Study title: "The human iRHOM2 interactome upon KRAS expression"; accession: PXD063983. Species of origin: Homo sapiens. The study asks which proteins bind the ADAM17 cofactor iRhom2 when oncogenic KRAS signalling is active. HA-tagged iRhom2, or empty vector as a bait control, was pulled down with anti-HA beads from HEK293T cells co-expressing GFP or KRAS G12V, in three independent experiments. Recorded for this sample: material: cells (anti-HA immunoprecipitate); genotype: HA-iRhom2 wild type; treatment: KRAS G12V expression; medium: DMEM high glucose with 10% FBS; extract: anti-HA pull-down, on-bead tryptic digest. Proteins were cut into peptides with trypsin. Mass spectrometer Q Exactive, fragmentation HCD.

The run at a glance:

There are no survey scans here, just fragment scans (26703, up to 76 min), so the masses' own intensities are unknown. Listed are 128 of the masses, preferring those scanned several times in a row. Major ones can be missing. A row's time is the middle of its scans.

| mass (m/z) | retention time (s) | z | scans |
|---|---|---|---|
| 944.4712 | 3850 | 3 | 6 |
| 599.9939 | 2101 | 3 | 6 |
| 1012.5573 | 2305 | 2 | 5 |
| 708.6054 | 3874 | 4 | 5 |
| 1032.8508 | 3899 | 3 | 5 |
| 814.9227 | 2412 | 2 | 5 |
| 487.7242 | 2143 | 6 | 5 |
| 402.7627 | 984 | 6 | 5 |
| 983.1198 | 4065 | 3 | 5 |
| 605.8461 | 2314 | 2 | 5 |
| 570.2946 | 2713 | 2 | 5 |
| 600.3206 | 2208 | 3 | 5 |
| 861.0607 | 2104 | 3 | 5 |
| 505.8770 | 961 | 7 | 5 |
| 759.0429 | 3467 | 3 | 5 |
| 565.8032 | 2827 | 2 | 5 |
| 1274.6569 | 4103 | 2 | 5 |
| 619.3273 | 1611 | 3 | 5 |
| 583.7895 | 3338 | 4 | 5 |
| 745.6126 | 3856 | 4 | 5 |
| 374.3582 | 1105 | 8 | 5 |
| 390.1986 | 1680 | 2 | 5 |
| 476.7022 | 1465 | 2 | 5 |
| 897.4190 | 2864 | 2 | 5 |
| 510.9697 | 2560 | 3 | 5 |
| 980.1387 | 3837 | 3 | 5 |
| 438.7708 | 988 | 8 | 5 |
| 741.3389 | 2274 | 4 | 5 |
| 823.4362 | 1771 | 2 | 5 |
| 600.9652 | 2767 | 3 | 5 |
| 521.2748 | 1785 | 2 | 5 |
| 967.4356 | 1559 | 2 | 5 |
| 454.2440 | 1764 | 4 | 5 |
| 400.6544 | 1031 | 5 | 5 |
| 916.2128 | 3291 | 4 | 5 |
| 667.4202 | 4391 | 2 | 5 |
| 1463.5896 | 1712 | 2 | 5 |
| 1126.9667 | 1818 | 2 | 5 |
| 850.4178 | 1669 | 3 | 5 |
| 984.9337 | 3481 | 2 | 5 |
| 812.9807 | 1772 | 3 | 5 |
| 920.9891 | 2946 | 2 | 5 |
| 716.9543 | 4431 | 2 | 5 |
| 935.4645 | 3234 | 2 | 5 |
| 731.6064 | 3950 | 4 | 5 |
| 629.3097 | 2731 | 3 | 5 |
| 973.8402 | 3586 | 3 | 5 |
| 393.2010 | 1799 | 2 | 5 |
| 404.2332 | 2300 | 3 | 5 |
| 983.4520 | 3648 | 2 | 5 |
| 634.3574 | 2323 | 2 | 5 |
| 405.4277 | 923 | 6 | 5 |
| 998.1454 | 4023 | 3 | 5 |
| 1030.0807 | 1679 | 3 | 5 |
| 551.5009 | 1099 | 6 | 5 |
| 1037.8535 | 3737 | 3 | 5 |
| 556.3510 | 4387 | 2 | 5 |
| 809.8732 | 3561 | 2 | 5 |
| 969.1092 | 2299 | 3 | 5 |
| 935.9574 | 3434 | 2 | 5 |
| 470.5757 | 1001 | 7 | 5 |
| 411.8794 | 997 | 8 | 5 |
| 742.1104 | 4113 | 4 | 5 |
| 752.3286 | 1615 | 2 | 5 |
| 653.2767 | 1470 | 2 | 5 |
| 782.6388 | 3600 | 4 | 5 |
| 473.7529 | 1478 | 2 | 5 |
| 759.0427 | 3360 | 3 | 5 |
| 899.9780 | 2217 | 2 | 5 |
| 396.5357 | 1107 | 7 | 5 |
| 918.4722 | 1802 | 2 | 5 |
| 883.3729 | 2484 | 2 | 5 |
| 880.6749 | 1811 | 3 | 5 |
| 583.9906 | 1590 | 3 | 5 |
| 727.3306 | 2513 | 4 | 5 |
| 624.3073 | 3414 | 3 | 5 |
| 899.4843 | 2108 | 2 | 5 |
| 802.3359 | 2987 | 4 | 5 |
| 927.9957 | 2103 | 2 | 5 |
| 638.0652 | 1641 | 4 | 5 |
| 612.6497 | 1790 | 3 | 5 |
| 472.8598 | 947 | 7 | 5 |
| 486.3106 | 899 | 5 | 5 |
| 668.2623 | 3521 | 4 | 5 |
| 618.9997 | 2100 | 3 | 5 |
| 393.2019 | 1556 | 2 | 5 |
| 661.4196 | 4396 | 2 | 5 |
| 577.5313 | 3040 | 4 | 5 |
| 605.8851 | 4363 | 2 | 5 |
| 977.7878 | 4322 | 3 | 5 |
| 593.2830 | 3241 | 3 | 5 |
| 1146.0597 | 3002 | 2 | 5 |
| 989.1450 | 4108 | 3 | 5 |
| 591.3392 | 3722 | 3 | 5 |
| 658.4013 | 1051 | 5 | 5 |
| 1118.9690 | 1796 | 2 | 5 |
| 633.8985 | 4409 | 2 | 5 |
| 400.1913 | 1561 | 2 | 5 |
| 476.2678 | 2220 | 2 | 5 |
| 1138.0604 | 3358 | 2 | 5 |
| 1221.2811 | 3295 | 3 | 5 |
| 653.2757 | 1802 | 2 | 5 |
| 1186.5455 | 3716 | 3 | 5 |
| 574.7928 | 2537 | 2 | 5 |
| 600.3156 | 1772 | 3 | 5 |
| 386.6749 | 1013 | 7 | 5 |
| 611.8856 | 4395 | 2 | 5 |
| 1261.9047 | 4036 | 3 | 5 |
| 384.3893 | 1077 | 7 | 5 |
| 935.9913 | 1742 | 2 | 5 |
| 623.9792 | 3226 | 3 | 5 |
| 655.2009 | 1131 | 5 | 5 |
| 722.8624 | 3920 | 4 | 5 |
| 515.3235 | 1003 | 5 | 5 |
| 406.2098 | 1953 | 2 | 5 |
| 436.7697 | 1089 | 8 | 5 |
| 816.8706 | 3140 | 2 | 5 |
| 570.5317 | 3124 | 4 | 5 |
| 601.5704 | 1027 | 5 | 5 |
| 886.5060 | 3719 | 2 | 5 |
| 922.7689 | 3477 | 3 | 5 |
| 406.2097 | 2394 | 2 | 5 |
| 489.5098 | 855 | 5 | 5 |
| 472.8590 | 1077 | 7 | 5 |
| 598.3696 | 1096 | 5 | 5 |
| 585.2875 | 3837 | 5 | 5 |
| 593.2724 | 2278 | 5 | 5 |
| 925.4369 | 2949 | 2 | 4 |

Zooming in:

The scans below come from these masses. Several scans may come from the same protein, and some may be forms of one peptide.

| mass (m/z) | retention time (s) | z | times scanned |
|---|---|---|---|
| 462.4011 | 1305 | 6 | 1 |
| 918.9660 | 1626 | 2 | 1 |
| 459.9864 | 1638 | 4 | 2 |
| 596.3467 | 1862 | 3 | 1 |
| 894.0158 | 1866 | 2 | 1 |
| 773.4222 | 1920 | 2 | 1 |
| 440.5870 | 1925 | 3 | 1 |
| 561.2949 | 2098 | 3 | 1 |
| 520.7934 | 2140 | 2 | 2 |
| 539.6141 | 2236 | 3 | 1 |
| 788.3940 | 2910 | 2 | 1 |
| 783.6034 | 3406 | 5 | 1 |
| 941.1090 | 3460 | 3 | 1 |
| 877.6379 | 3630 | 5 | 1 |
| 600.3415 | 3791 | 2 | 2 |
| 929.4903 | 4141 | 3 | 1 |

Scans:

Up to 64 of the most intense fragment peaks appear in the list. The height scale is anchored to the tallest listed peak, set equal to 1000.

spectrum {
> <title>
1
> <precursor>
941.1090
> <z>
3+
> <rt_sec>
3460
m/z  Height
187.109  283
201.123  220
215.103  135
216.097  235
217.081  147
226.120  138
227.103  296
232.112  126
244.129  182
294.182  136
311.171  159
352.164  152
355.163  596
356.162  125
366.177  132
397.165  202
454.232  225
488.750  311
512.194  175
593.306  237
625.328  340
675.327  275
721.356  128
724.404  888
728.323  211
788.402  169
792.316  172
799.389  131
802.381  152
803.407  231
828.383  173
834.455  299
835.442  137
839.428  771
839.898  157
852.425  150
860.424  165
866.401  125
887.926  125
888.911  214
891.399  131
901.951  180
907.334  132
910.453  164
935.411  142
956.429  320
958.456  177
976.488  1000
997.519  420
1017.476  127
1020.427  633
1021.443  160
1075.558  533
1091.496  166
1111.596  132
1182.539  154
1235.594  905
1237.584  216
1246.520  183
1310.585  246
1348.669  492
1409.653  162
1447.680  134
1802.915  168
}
Best hit: ISM(ox)FC(cam)HVEPEQVIC(cam)VHDVSSIYR
Confidence: confident
Could also be: nothing close
Source protein: CTP synthase 1 (CTPS1, P17812)
Fragment assignments: y8 at 976.488, y10 at 1235.594, y6 at 724.404, y7 at 839.428, b8 at 1020.427, int. PEQ at 355.163, y9 at 1075.558, y11 at 1348.669, y5 at 625.328, b8-CH4SO at 956.429, y8^2+ at 488.750, int. EP at 227.103, int. VS at 187.109, b11-CH4SO at 1310.585, int. PEQV at 454.232, b2 at 201.123, y20^2+ at 1237.584, b12-H2O^2+ at 728.323, int. C(cam)HV at 397.165, b10 at 1246.520, int. C(cam)VHD at 512.194, b6 at 792.316, y13^2+ at 788.402, b12-CH4SO at 1409.653, int. VHD at 352.164, int. DV at 215.103, int. HVE at 366.177, b7 at 891.399

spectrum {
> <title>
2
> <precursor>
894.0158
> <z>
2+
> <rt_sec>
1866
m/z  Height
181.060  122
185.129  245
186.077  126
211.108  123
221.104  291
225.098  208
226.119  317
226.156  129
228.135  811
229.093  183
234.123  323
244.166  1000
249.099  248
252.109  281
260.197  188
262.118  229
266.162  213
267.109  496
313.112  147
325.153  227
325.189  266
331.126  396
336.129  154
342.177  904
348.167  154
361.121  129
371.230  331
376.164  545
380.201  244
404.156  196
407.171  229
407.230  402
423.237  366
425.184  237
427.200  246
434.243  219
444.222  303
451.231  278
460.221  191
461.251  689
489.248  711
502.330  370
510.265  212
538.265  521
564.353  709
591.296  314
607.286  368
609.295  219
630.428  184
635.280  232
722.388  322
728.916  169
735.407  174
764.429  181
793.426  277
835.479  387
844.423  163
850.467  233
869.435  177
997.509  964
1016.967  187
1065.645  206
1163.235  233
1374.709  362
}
Best hit: ALEHSALAINHKLEIK
Confidence: confident
Could also be: nothing close
Source protein: CTP synthase 1 (CTPS1, P17812)
Fragment assignments: b5 at 538.265, y4 at 502.330, a4 at 423.237, y3-H2O at 371.230, b7 at 722.388, b6-H2O at 591.296, b4 at 451.231, b8 at 793.426, b2 at 185.129, b6 at 609.295, y9 at 1065.645, y2 at 260.197, y5 at 630.428, b14^2+ at 764.429, y13-NH3^2+ at 728.916

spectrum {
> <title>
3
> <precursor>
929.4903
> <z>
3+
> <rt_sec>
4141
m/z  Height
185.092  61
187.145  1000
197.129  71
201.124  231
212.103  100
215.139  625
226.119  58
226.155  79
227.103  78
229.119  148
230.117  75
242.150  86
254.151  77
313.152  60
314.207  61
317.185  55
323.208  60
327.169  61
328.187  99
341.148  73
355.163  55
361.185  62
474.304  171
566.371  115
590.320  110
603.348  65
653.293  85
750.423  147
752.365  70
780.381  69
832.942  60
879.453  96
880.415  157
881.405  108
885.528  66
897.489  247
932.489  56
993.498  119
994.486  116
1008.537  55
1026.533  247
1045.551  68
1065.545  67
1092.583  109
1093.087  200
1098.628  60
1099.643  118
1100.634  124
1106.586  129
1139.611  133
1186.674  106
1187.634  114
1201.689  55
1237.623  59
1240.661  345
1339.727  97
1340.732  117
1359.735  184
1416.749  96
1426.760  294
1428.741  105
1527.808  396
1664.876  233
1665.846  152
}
Best hit: no reliable match

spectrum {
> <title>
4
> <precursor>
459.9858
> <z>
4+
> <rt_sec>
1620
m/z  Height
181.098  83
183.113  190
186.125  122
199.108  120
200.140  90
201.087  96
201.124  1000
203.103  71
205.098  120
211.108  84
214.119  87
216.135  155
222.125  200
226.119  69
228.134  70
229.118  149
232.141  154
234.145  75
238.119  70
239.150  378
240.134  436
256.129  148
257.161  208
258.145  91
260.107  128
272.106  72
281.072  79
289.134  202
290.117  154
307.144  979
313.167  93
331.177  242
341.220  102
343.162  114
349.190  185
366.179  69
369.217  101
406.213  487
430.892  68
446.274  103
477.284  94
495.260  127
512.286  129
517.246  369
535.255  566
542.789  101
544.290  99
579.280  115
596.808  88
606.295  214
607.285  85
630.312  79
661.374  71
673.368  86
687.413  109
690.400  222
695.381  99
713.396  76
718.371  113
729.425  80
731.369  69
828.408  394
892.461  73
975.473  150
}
Best hit: KQPTGLSKEDFAEVC(cam)K
Confidence: confident
Could also be: nothing close
Source protein: Multiple myeloma tumor-associated protein 2 (MMTAG2, Q9BU76)
Fragment assignments: y2 at 307.144, y4 at 535.255, y3 at 406.213, b2-NH3 at 240.134, b2-H2O at 239.150, y4-H2O at 517.246, y5 at 606.295, b2 at 257.161, y2-H2O at 289.134, y2-NH3 at 290.117, int. PTG at 256.129, b5 at 512.286, b5-NH3 at 495.260, int. PTGL at 369.217, b10^2+ at 542.789, b7-NH3 at 695.381, int. GLS at 258.145, b4^2+ at 228.134, int. PTG-H2O at 238.119

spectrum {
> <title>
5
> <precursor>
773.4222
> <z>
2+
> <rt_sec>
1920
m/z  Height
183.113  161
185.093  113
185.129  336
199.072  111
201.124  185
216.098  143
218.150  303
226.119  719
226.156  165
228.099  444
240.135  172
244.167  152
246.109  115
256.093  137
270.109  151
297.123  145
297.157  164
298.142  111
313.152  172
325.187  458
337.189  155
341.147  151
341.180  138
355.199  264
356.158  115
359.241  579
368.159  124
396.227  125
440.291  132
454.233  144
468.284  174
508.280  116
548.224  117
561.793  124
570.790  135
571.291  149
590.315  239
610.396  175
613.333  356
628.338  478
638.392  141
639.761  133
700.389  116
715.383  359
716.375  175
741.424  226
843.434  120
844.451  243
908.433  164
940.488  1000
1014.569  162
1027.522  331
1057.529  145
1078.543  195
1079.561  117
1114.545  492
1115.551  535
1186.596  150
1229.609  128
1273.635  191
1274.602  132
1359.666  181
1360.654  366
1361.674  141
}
Best hit: unknown

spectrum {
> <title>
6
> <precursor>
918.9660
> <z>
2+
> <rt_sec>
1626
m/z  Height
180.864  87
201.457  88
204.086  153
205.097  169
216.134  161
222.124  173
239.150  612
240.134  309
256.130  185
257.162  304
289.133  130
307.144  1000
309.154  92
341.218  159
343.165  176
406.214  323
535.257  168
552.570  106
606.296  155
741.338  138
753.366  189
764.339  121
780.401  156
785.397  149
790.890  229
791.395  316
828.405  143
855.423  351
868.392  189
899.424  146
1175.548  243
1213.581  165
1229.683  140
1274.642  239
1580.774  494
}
The same neutral mass as scan 4, at another charge and at about the same time. The peaks in common include scan 4's b2, y2, y3, y4 and y5.
Best hit: KQPTGLSKEDFAEVC(cam)K
Confidence: fairly confident
Could also be: nothing close
Source protein: Multiple myeloma tumor-associated protein 2 (MMTAG2, Q9BU76)
Fragment assignments: y2 at 307.144, b2-H2O at 239.150, y14 at 1580.774, y3 at 406.214, y14^2+ 13C at 791.395, b2-NH3 at 240.134, b2 at 257.162, y14^2+ at 790.890, y7 at 868.392, y6 at 753.366, int. PTG at 256.130, y4 at 535.257, int. SK at 216.134, y5 at 606.296, y2-H2O at 289.133

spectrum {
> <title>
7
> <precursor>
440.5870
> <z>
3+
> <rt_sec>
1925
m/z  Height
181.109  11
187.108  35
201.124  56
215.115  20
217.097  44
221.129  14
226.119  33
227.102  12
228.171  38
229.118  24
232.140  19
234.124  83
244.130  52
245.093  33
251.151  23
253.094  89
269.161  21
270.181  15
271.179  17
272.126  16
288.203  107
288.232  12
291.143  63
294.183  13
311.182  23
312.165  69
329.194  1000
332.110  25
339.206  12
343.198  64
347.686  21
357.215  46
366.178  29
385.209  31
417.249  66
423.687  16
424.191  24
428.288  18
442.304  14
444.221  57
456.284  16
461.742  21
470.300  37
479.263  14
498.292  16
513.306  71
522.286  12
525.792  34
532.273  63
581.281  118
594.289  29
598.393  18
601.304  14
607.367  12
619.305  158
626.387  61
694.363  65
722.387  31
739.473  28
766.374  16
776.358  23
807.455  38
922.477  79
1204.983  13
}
Best hit: GIVKDIIHDPGR
Confidence: confident
Could also be: nothing close
Source protein: Large ribosomal subunit protein uL2 (RPL8, P62917)
Fragment assignments: y3 at 329.194, y5 at 581.281, int. HD at 253.094, y8 at 922.477, b5 at 513.306, y3-NH3 at 312.165, y6 at 694.363, int. VKD at 343.198, y5^2+ at 291.143, b6 at 626.387, y4 at 444.221, int. DI-CO at 201.124, int. KD at 244.130, int. KDI at 357.215, int. VK at 228.171, y7 at 807.455, int. KDII at 470.300, y9^2+ at 525.792, int. IHD at 366.178, b7 at 739.473, int. DI at 229.118, y3-H2O at 311.182, int. IH at 251.151, y6^2+ at 347.686, y8^2+ at 461.742, y2-NH3 at 215.115, y2 at 232.140, a6 at 598.393, int. IVKD at 456.284, b3 at 270.181, int. DIIH at 479.263

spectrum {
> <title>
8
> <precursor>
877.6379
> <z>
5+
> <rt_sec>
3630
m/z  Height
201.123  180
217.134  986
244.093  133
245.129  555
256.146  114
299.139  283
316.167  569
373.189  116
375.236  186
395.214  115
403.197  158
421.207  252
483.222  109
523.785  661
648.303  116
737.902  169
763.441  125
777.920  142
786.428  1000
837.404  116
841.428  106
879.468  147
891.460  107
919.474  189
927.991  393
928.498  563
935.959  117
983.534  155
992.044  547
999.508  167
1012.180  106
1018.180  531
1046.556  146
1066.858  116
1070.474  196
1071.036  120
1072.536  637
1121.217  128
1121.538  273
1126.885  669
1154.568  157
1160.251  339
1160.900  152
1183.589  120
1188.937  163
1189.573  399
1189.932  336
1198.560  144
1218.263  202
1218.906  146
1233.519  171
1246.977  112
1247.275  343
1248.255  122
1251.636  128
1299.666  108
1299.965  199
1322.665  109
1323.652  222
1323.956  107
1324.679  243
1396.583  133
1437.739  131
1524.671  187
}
Best hit: GIPFASASSSVYYGSYSRPYGSDKPWPSLLDKEREESLR picked at isotope +2
Confidence: fairly confident
Could also be: nothing close
Source protein: NF-kappa-B-activating protein (NKAP, Q8N5F7)
Fragment assignments: y13^2+ at 786.428, y28^3+ at 1126.885, y8^2+ at 523.785, y27^3+ at 1072.536, int. PFA at 316.167, y15^2+ 13C at 928.498, y16^2+ at 992.044, y26^3+ at 1018.180, y15^2+ at 927.991, y15-NH3^2+ at 919.474, y3 at 375.236, y12^2+ at 737.902, y30^3+ at 1188.937, int. PFAS at 403.197, y16-NH3^2+ at 983.534, y14^2+ at 879.468, y8 at 1046.556, b33^3+ at 1198.560, y13-NH3^2+ at 777.920, y21^2+ at 1251.636, int. PYGSDK at 648.303, y6^2+ at 395.214, int. VYYG at 483.222

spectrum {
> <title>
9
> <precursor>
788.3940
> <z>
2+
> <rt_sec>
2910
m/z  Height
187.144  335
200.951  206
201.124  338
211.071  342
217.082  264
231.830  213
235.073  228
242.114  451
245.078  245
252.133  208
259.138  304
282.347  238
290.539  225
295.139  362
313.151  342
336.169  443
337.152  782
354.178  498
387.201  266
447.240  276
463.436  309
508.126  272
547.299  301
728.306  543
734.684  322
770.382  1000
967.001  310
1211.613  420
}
Best hit: not identified

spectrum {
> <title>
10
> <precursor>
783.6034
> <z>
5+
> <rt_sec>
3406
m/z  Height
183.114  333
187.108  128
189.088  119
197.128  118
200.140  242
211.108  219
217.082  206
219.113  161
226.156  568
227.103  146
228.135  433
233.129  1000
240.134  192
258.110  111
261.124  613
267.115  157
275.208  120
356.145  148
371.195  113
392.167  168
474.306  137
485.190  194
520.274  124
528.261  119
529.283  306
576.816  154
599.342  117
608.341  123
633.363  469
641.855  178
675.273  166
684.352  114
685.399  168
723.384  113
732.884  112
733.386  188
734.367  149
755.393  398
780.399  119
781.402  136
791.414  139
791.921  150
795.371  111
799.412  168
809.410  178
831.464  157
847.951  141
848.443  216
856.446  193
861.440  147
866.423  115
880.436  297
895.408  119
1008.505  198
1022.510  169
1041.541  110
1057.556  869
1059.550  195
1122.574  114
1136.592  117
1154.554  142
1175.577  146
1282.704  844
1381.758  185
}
Best hit: INPYMSSPC(cam)HIEM(ox)ILTEKEQIVPKPEEEVAQKK picked at isotope +2
Confidence: doubtful
Could also be: INPYM(ox)SSPC(cam)HIEMILTEKEQIVPKPEEEVAQKK picked at isotope +2 (doubtful)
Source protein: Large ribosomal subunit protein uL22 (RPL17, P18621), if the peptide is right
Fragment assignments under the best match: y9 at 1057.556, y11 at 1282.704, b2 at 228.135, y9^2+ at 529.283, a2 at 200.140, b2-NH3 at 211.108, int. PEEE at 485.190, y12 at 1381.758, y11^2+ at 641.855, int. PYM at 392.167, y6-NH3 at 685.399, y7 at 831.464, int. PEE at 356.145, y4 at 474.306, y9-H2O^2+ at 520.274, y2 at 275.208, int. EQI at 371.195

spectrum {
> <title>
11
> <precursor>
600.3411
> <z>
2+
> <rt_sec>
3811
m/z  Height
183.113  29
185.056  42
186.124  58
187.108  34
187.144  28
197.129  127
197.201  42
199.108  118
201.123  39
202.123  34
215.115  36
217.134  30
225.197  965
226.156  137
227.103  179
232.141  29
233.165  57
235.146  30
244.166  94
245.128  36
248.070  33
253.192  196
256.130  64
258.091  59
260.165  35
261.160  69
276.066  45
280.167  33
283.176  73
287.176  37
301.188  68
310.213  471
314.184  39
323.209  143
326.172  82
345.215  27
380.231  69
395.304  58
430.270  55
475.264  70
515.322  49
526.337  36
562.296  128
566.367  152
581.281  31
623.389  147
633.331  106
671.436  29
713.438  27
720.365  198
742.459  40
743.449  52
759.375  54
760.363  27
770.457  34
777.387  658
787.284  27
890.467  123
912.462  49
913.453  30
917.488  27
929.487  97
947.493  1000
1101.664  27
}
Best hit: (+26)-LLGLGSASGSVGR
Confidence: fairly confident
Could also be: nothing close
Source protein: Multiple myeloma tumor-associated protein 2 (MMTAG2, Q9BU76)
Fragment assignments: y11 at 947.493, a2 at 225.197, y9 at 777.387, b3 at 310.213, y8 at 720.365, b2 at 253.192, y6 at 562.296, y10 at 890.467, y7 at 633.331, y11-H2O at 929.487, y5 at 475.264, y9-H2O at 759.375, y3-NH3 at 314.184, y2-NH3 at 215.115, int. SV at 187.108, y2 at 232.141, y9-NH3 at 760.363

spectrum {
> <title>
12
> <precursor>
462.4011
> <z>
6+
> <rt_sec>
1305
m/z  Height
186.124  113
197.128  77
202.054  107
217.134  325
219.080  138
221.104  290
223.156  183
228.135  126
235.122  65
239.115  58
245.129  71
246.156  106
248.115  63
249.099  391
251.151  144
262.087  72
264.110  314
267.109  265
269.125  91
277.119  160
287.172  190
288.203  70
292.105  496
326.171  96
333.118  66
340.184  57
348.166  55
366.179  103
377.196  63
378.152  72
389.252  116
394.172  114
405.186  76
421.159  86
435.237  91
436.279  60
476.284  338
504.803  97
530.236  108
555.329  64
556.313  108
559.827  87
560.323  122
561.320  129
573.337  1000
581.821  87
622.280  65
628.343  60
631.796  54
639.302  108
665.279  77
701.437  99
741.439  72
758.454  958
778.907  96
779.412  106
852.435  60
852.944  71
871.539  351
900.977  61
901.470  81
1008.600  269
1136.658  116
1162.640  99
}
Best hit: GVAM(ox)NPVEHP(ox)FGGGNHQHIGKPSTIR
Confidence: doubtful
Could also be: GVAM(ox)NP(ox)VEHPFGGGNHQHIGKPSTIR (doubtful); GVAM(ox)NPVEHPFGGGNH(ox)QHIGKPSTIR (doubtful); GVAM(ox)NPVEH(ox)PFGGGNHQHIGKPSTIR (doubtful)
Source protein: Large ribosomal subunit protein uL2 (RPL8, P62917), if the peptide is right
Fragment assignments under the best match: y5 at 573.337, y7 at 758.454, int. EH-H2O at 249.099, y8 at 871.539, y4 at 476.284, y9 at 1008.600, int. EH at 267.109, y5^2+ at 287.172, int. HI-CO at 223.156, int. HI at 251.151, int. AM(ox) at 219.080, b3 at 228.135, y10-NH3^2+ at 560.323, y10 at 1136.658, y3 at 389.252, y3-H2O^2+ at 186.124, y5-NH3 at 556.313, int. VEH at 366.179, y6 at 701.437, y9^2+ at 504.803, int. PVE at 326.171, y10-H2O^2+ at 559.827, y17-NH3^2+ at 901.470, int. PV at 197.128, int. M(ox)N at 262.087, y2 at 288.203, y5-H2O at 555.329, y17-H2O^2+ at 900.977, int. EH-CO at 239.115, int. VEH-H2O at 348.166

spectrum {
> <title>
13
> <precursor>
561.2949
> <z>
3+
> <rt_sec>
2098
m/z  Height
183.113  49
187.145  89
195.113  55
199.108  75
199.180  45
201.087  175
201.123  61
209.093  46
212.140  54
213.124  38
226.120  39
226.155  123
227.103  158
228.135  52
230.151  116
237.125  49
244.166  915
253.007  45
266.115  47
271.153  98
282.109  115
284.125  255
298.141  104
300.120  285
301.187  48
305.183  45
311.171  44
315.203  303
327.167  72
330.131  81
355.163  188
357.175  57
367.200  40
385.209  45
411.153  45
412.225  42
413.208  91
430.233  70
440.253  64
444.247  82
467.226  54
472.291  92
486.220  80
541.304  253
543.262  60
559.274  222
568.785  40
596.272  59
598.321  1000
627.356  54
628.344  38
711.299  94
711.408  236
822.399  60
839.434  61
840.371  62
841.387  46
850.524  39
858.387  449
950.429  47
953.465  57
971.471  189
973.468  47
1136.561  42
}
Best hit: TKAEEPSDLIGPEAPK
Confidence: confident
Could also be: nothing close
Source protein: NF-kappa-B-activating protein (NKAP, Q8N5F7)
Fragment assignments: y6 at 598.321, y2 at 244.166, b8 at 858.387, y3 at 315.203, int. PSD at 300.120, int. GPE at 284.125, y5 at 541.304, y7 at 711.408, b5 at 559.274, b9 at 971.471, int. GPEA at 355.163, int. AE at 201.087, int. EP at 227.103, y2-H2O at 226.155, b2 at 230.151, int. PSD-H2O at 282.109, int. PEA at 298.141, y5^2+ at 271.153, b4-NH3 at 413.208, y4 at 444.247, int. AEE at 330.131, int. EP-CO at 199.108, b4 at 430.233, b8-H2O at 840.371, b9-H2O at 953.465, b2-H2O at 212.140, b3 at 301.187, int. GPE-H2O at 266.115, int. EP-H2O at 209.093, b4-H2O at 412.225, b2-NH3 at 213.124

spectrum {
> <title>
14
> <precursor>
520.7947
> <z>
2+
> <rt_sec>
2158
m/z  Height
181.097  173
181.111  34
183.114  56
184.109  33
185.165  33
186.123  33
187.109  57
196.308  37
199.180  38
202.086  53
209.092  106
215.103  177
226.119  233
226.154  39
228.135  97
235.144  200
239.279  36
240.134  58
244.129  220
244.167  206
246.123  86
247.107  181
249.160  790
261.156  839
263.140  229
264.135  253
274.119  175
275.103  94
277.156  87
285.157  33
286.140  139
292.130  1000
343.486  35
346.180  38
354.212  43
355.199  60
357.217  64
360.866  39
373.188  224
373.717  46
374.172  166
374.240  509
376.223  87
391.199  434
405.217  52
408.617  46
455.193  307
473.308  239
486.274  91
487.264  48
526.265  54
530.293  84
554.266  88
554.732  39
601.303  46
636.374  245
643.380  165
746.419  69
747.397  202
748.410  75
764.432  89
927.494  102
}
Best hit: IYQYVINK
Confidence: confident
Could also be: nothing close
Source protein: CTP synthase 1 (CTPS1, P17812)
Fragment assignments: y2 at 261.156, a2 at 249.160, y3 at 374.240, int. QYV at 391.199, int. YQY at 455.193, y5 at 636.374, y4 at 473.308, y2-NH3 at 244.129, y7 at 927.494, y6 at 764.432, int. YQYV at 554.266, b2 at 277.156, int. YVI at 376.223, y3-NH3 at 357.217, b3 at 405.217

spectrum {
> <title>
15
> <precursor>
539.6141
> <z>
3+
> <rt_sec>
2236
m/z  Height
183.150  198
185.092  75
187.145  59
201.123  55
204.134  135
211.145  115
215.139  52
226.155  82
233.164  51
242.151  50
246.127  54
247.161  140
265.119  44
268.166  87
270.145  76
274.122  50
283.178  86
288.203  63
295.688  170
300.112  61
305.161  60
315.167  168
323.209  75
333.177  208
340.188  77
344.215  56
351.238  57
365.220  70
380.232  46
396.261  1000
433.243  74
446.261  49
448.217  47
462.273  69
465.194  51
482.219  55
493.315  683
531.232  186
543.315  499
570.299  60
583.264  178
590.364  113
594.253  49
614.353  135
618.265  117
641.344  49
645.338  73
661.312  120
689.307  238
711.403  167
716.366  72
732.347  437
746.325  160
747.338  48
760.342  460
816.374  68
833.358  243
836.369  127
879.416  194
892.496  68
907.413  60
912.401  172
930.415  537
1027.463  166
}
Best hit: KPLGPPPPSYTC(cam)FR
Confidence: confident
Could also be: nothing close
Source protein: E3 ubiquitin-protein ligase RBBP6 (RBBP6, Q7Z6E9)
Fragment assignments: b4 at 396.261, b5 at 493.315, y7 at 930.415, y6 at 833.358, int. PL-CO at 183.150, y4 at 583.264, y7-H2O at 912.401, b6^2+ at 295.688, y8 at 1027.463, y5 at 746.325, b5^2+ at 247.161, int. PL at 211.145, b6 at 590.364, int. PLG at 268.166, b2 at 226.155, int. PS at 185.092, int. PLGP at 365.220, int. PLGPP at 462.273, y2-NH3 at 305.161, b7^2+ at 344.215, y3 at 482.219, y3-NH3 at 465.194, int. YT at 265.119

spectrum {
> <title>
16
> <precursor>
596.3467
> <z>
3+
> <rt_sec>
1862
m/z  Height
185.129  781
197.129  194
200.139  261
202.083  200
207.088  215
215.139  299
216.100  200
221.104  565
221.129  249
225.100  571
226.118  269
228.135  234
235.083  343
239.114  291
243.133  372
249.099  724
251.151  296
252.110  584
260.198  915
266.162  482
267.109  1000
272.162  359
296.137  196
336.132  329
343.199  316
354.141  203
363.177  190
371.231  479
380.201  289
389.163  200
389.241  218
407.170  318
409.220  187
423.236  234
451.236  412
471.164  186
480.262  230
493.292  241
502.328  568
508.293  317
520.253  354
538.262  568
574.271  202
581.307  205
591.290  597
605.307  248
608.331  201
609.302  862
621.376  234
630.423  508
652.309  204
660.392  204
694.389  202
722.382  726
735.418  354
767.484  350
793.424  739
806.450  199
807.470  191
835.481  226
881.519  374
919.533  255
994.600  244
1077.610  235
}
The same neutral mass as scan 2, in a different charge state and at about the same time. The peaks in common include scan 2's b4, b5, b6, b7, b8, y2, y4 and y5.
Best hit: ALEHSALAINHKLEIK
Confidence: confident
Could also be: nothing close
Source protein: CTP synthase 1 (CTPS1, P17812)
Fragment assignments: y2 at 260.198, b6 at 609.302, b2 at 185.129, b8 at 793.424, b7 at 722.382, b6-H2O at 591.290, y4 at 502.328, b5 at 538.262, y5 at 630.423, y3-H2O at 371.231, b4 at 451.236, y7 at 881.519, int. SAL at 272.162, b5-H2O at 520.253, y6 at 767.484, int. EHS-H2O at 336.132, int. HKLE at 508.293, int. SALA at 343.199, b4^2+ at 226.118, y8 at 994.600, int. INHK at 493.292, a4 at 423.236, y3 at 389.241, a6 at 581.307, y12-NH3^2+ at 660.392, int. EHS at 354.141, a7 at 694.389, int. HSA at 296.137, int. HSAL at 409.220

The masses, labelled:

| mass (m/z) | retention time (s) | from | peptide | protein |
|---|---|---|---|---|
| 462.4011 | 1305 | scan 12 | GVAM(ox)NPVEHP(ox)FGGGNHQHIGKPSTIR (only a guess) | RPL8, if the peptide is right |
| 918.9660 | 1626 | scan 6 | KQPTGLSKEDFAEVC(cam)K | MMTAG2 |
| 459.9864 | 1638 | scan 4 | KQPTGLSKEDFAEVC(cam)K | MMTAG2 |
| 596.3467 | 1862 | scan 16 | ALEHSALAINHKLEIK | CTPS1 |
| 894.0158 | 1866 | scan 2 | ALEHSALAINHKLEIK | CTPS1 |
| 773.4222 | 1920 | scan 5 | unassigned | - |
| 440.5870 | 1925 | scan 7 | GIVKDIIHDPGR | RPL8 |
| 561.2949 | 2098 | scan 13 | TKAEEPSDLIGPEAPK | NKAP |
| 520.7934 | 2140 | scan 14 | IYQYVINK | CTPS1 |
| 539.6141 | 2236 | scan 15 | KPLGPPPPSYTC(cam)FR | RBBP6 |
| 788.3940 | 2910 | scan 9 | unassigned | - |
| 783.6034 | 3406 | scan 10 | INPYMSSPC(cam)HIEM(ox)ILTEKEQIVPKPEEEVAQKK picked at isotope +2 (only a guess) | RPL17, if the peptide is right |
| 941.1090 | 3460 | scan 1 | ISM(ox)FC(cam)HVEPEQVIC(cam)VHDVSSIYR | CTPS1 |
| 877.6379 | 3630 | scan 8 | GIPFASASSSVYYGSYSRPYGSDKPWPSLLDKEREESLR picked at isotope +2 | NKAP |
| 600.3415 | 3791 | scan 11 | (+26)-LLGLGSASGSVGR | MMTAG2 |
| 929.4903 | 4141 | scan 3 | unassigned | - |

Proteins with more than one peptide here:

- Scans 1, 2, 14 and 16: 3 peptides of CTP synthase 1 (CTPS1, P17812). These scans cover residues 93-100, 230-252 and 320-335 of its 591 residues.
- Scans 4, 6 and 11: 2 peptides of Multiple myeloma tumor-associated protein 2 (MMTAG2, Q9BU76). These scans cover residues 89-104 and 118-130 of its 263 residues.
- Scans 8 and 13: 2 peptides of NF-kappa-B-activating protein (NKAP, Q8N5F7). These scans cover residues 89-127 and 282-297 of its 415 residues.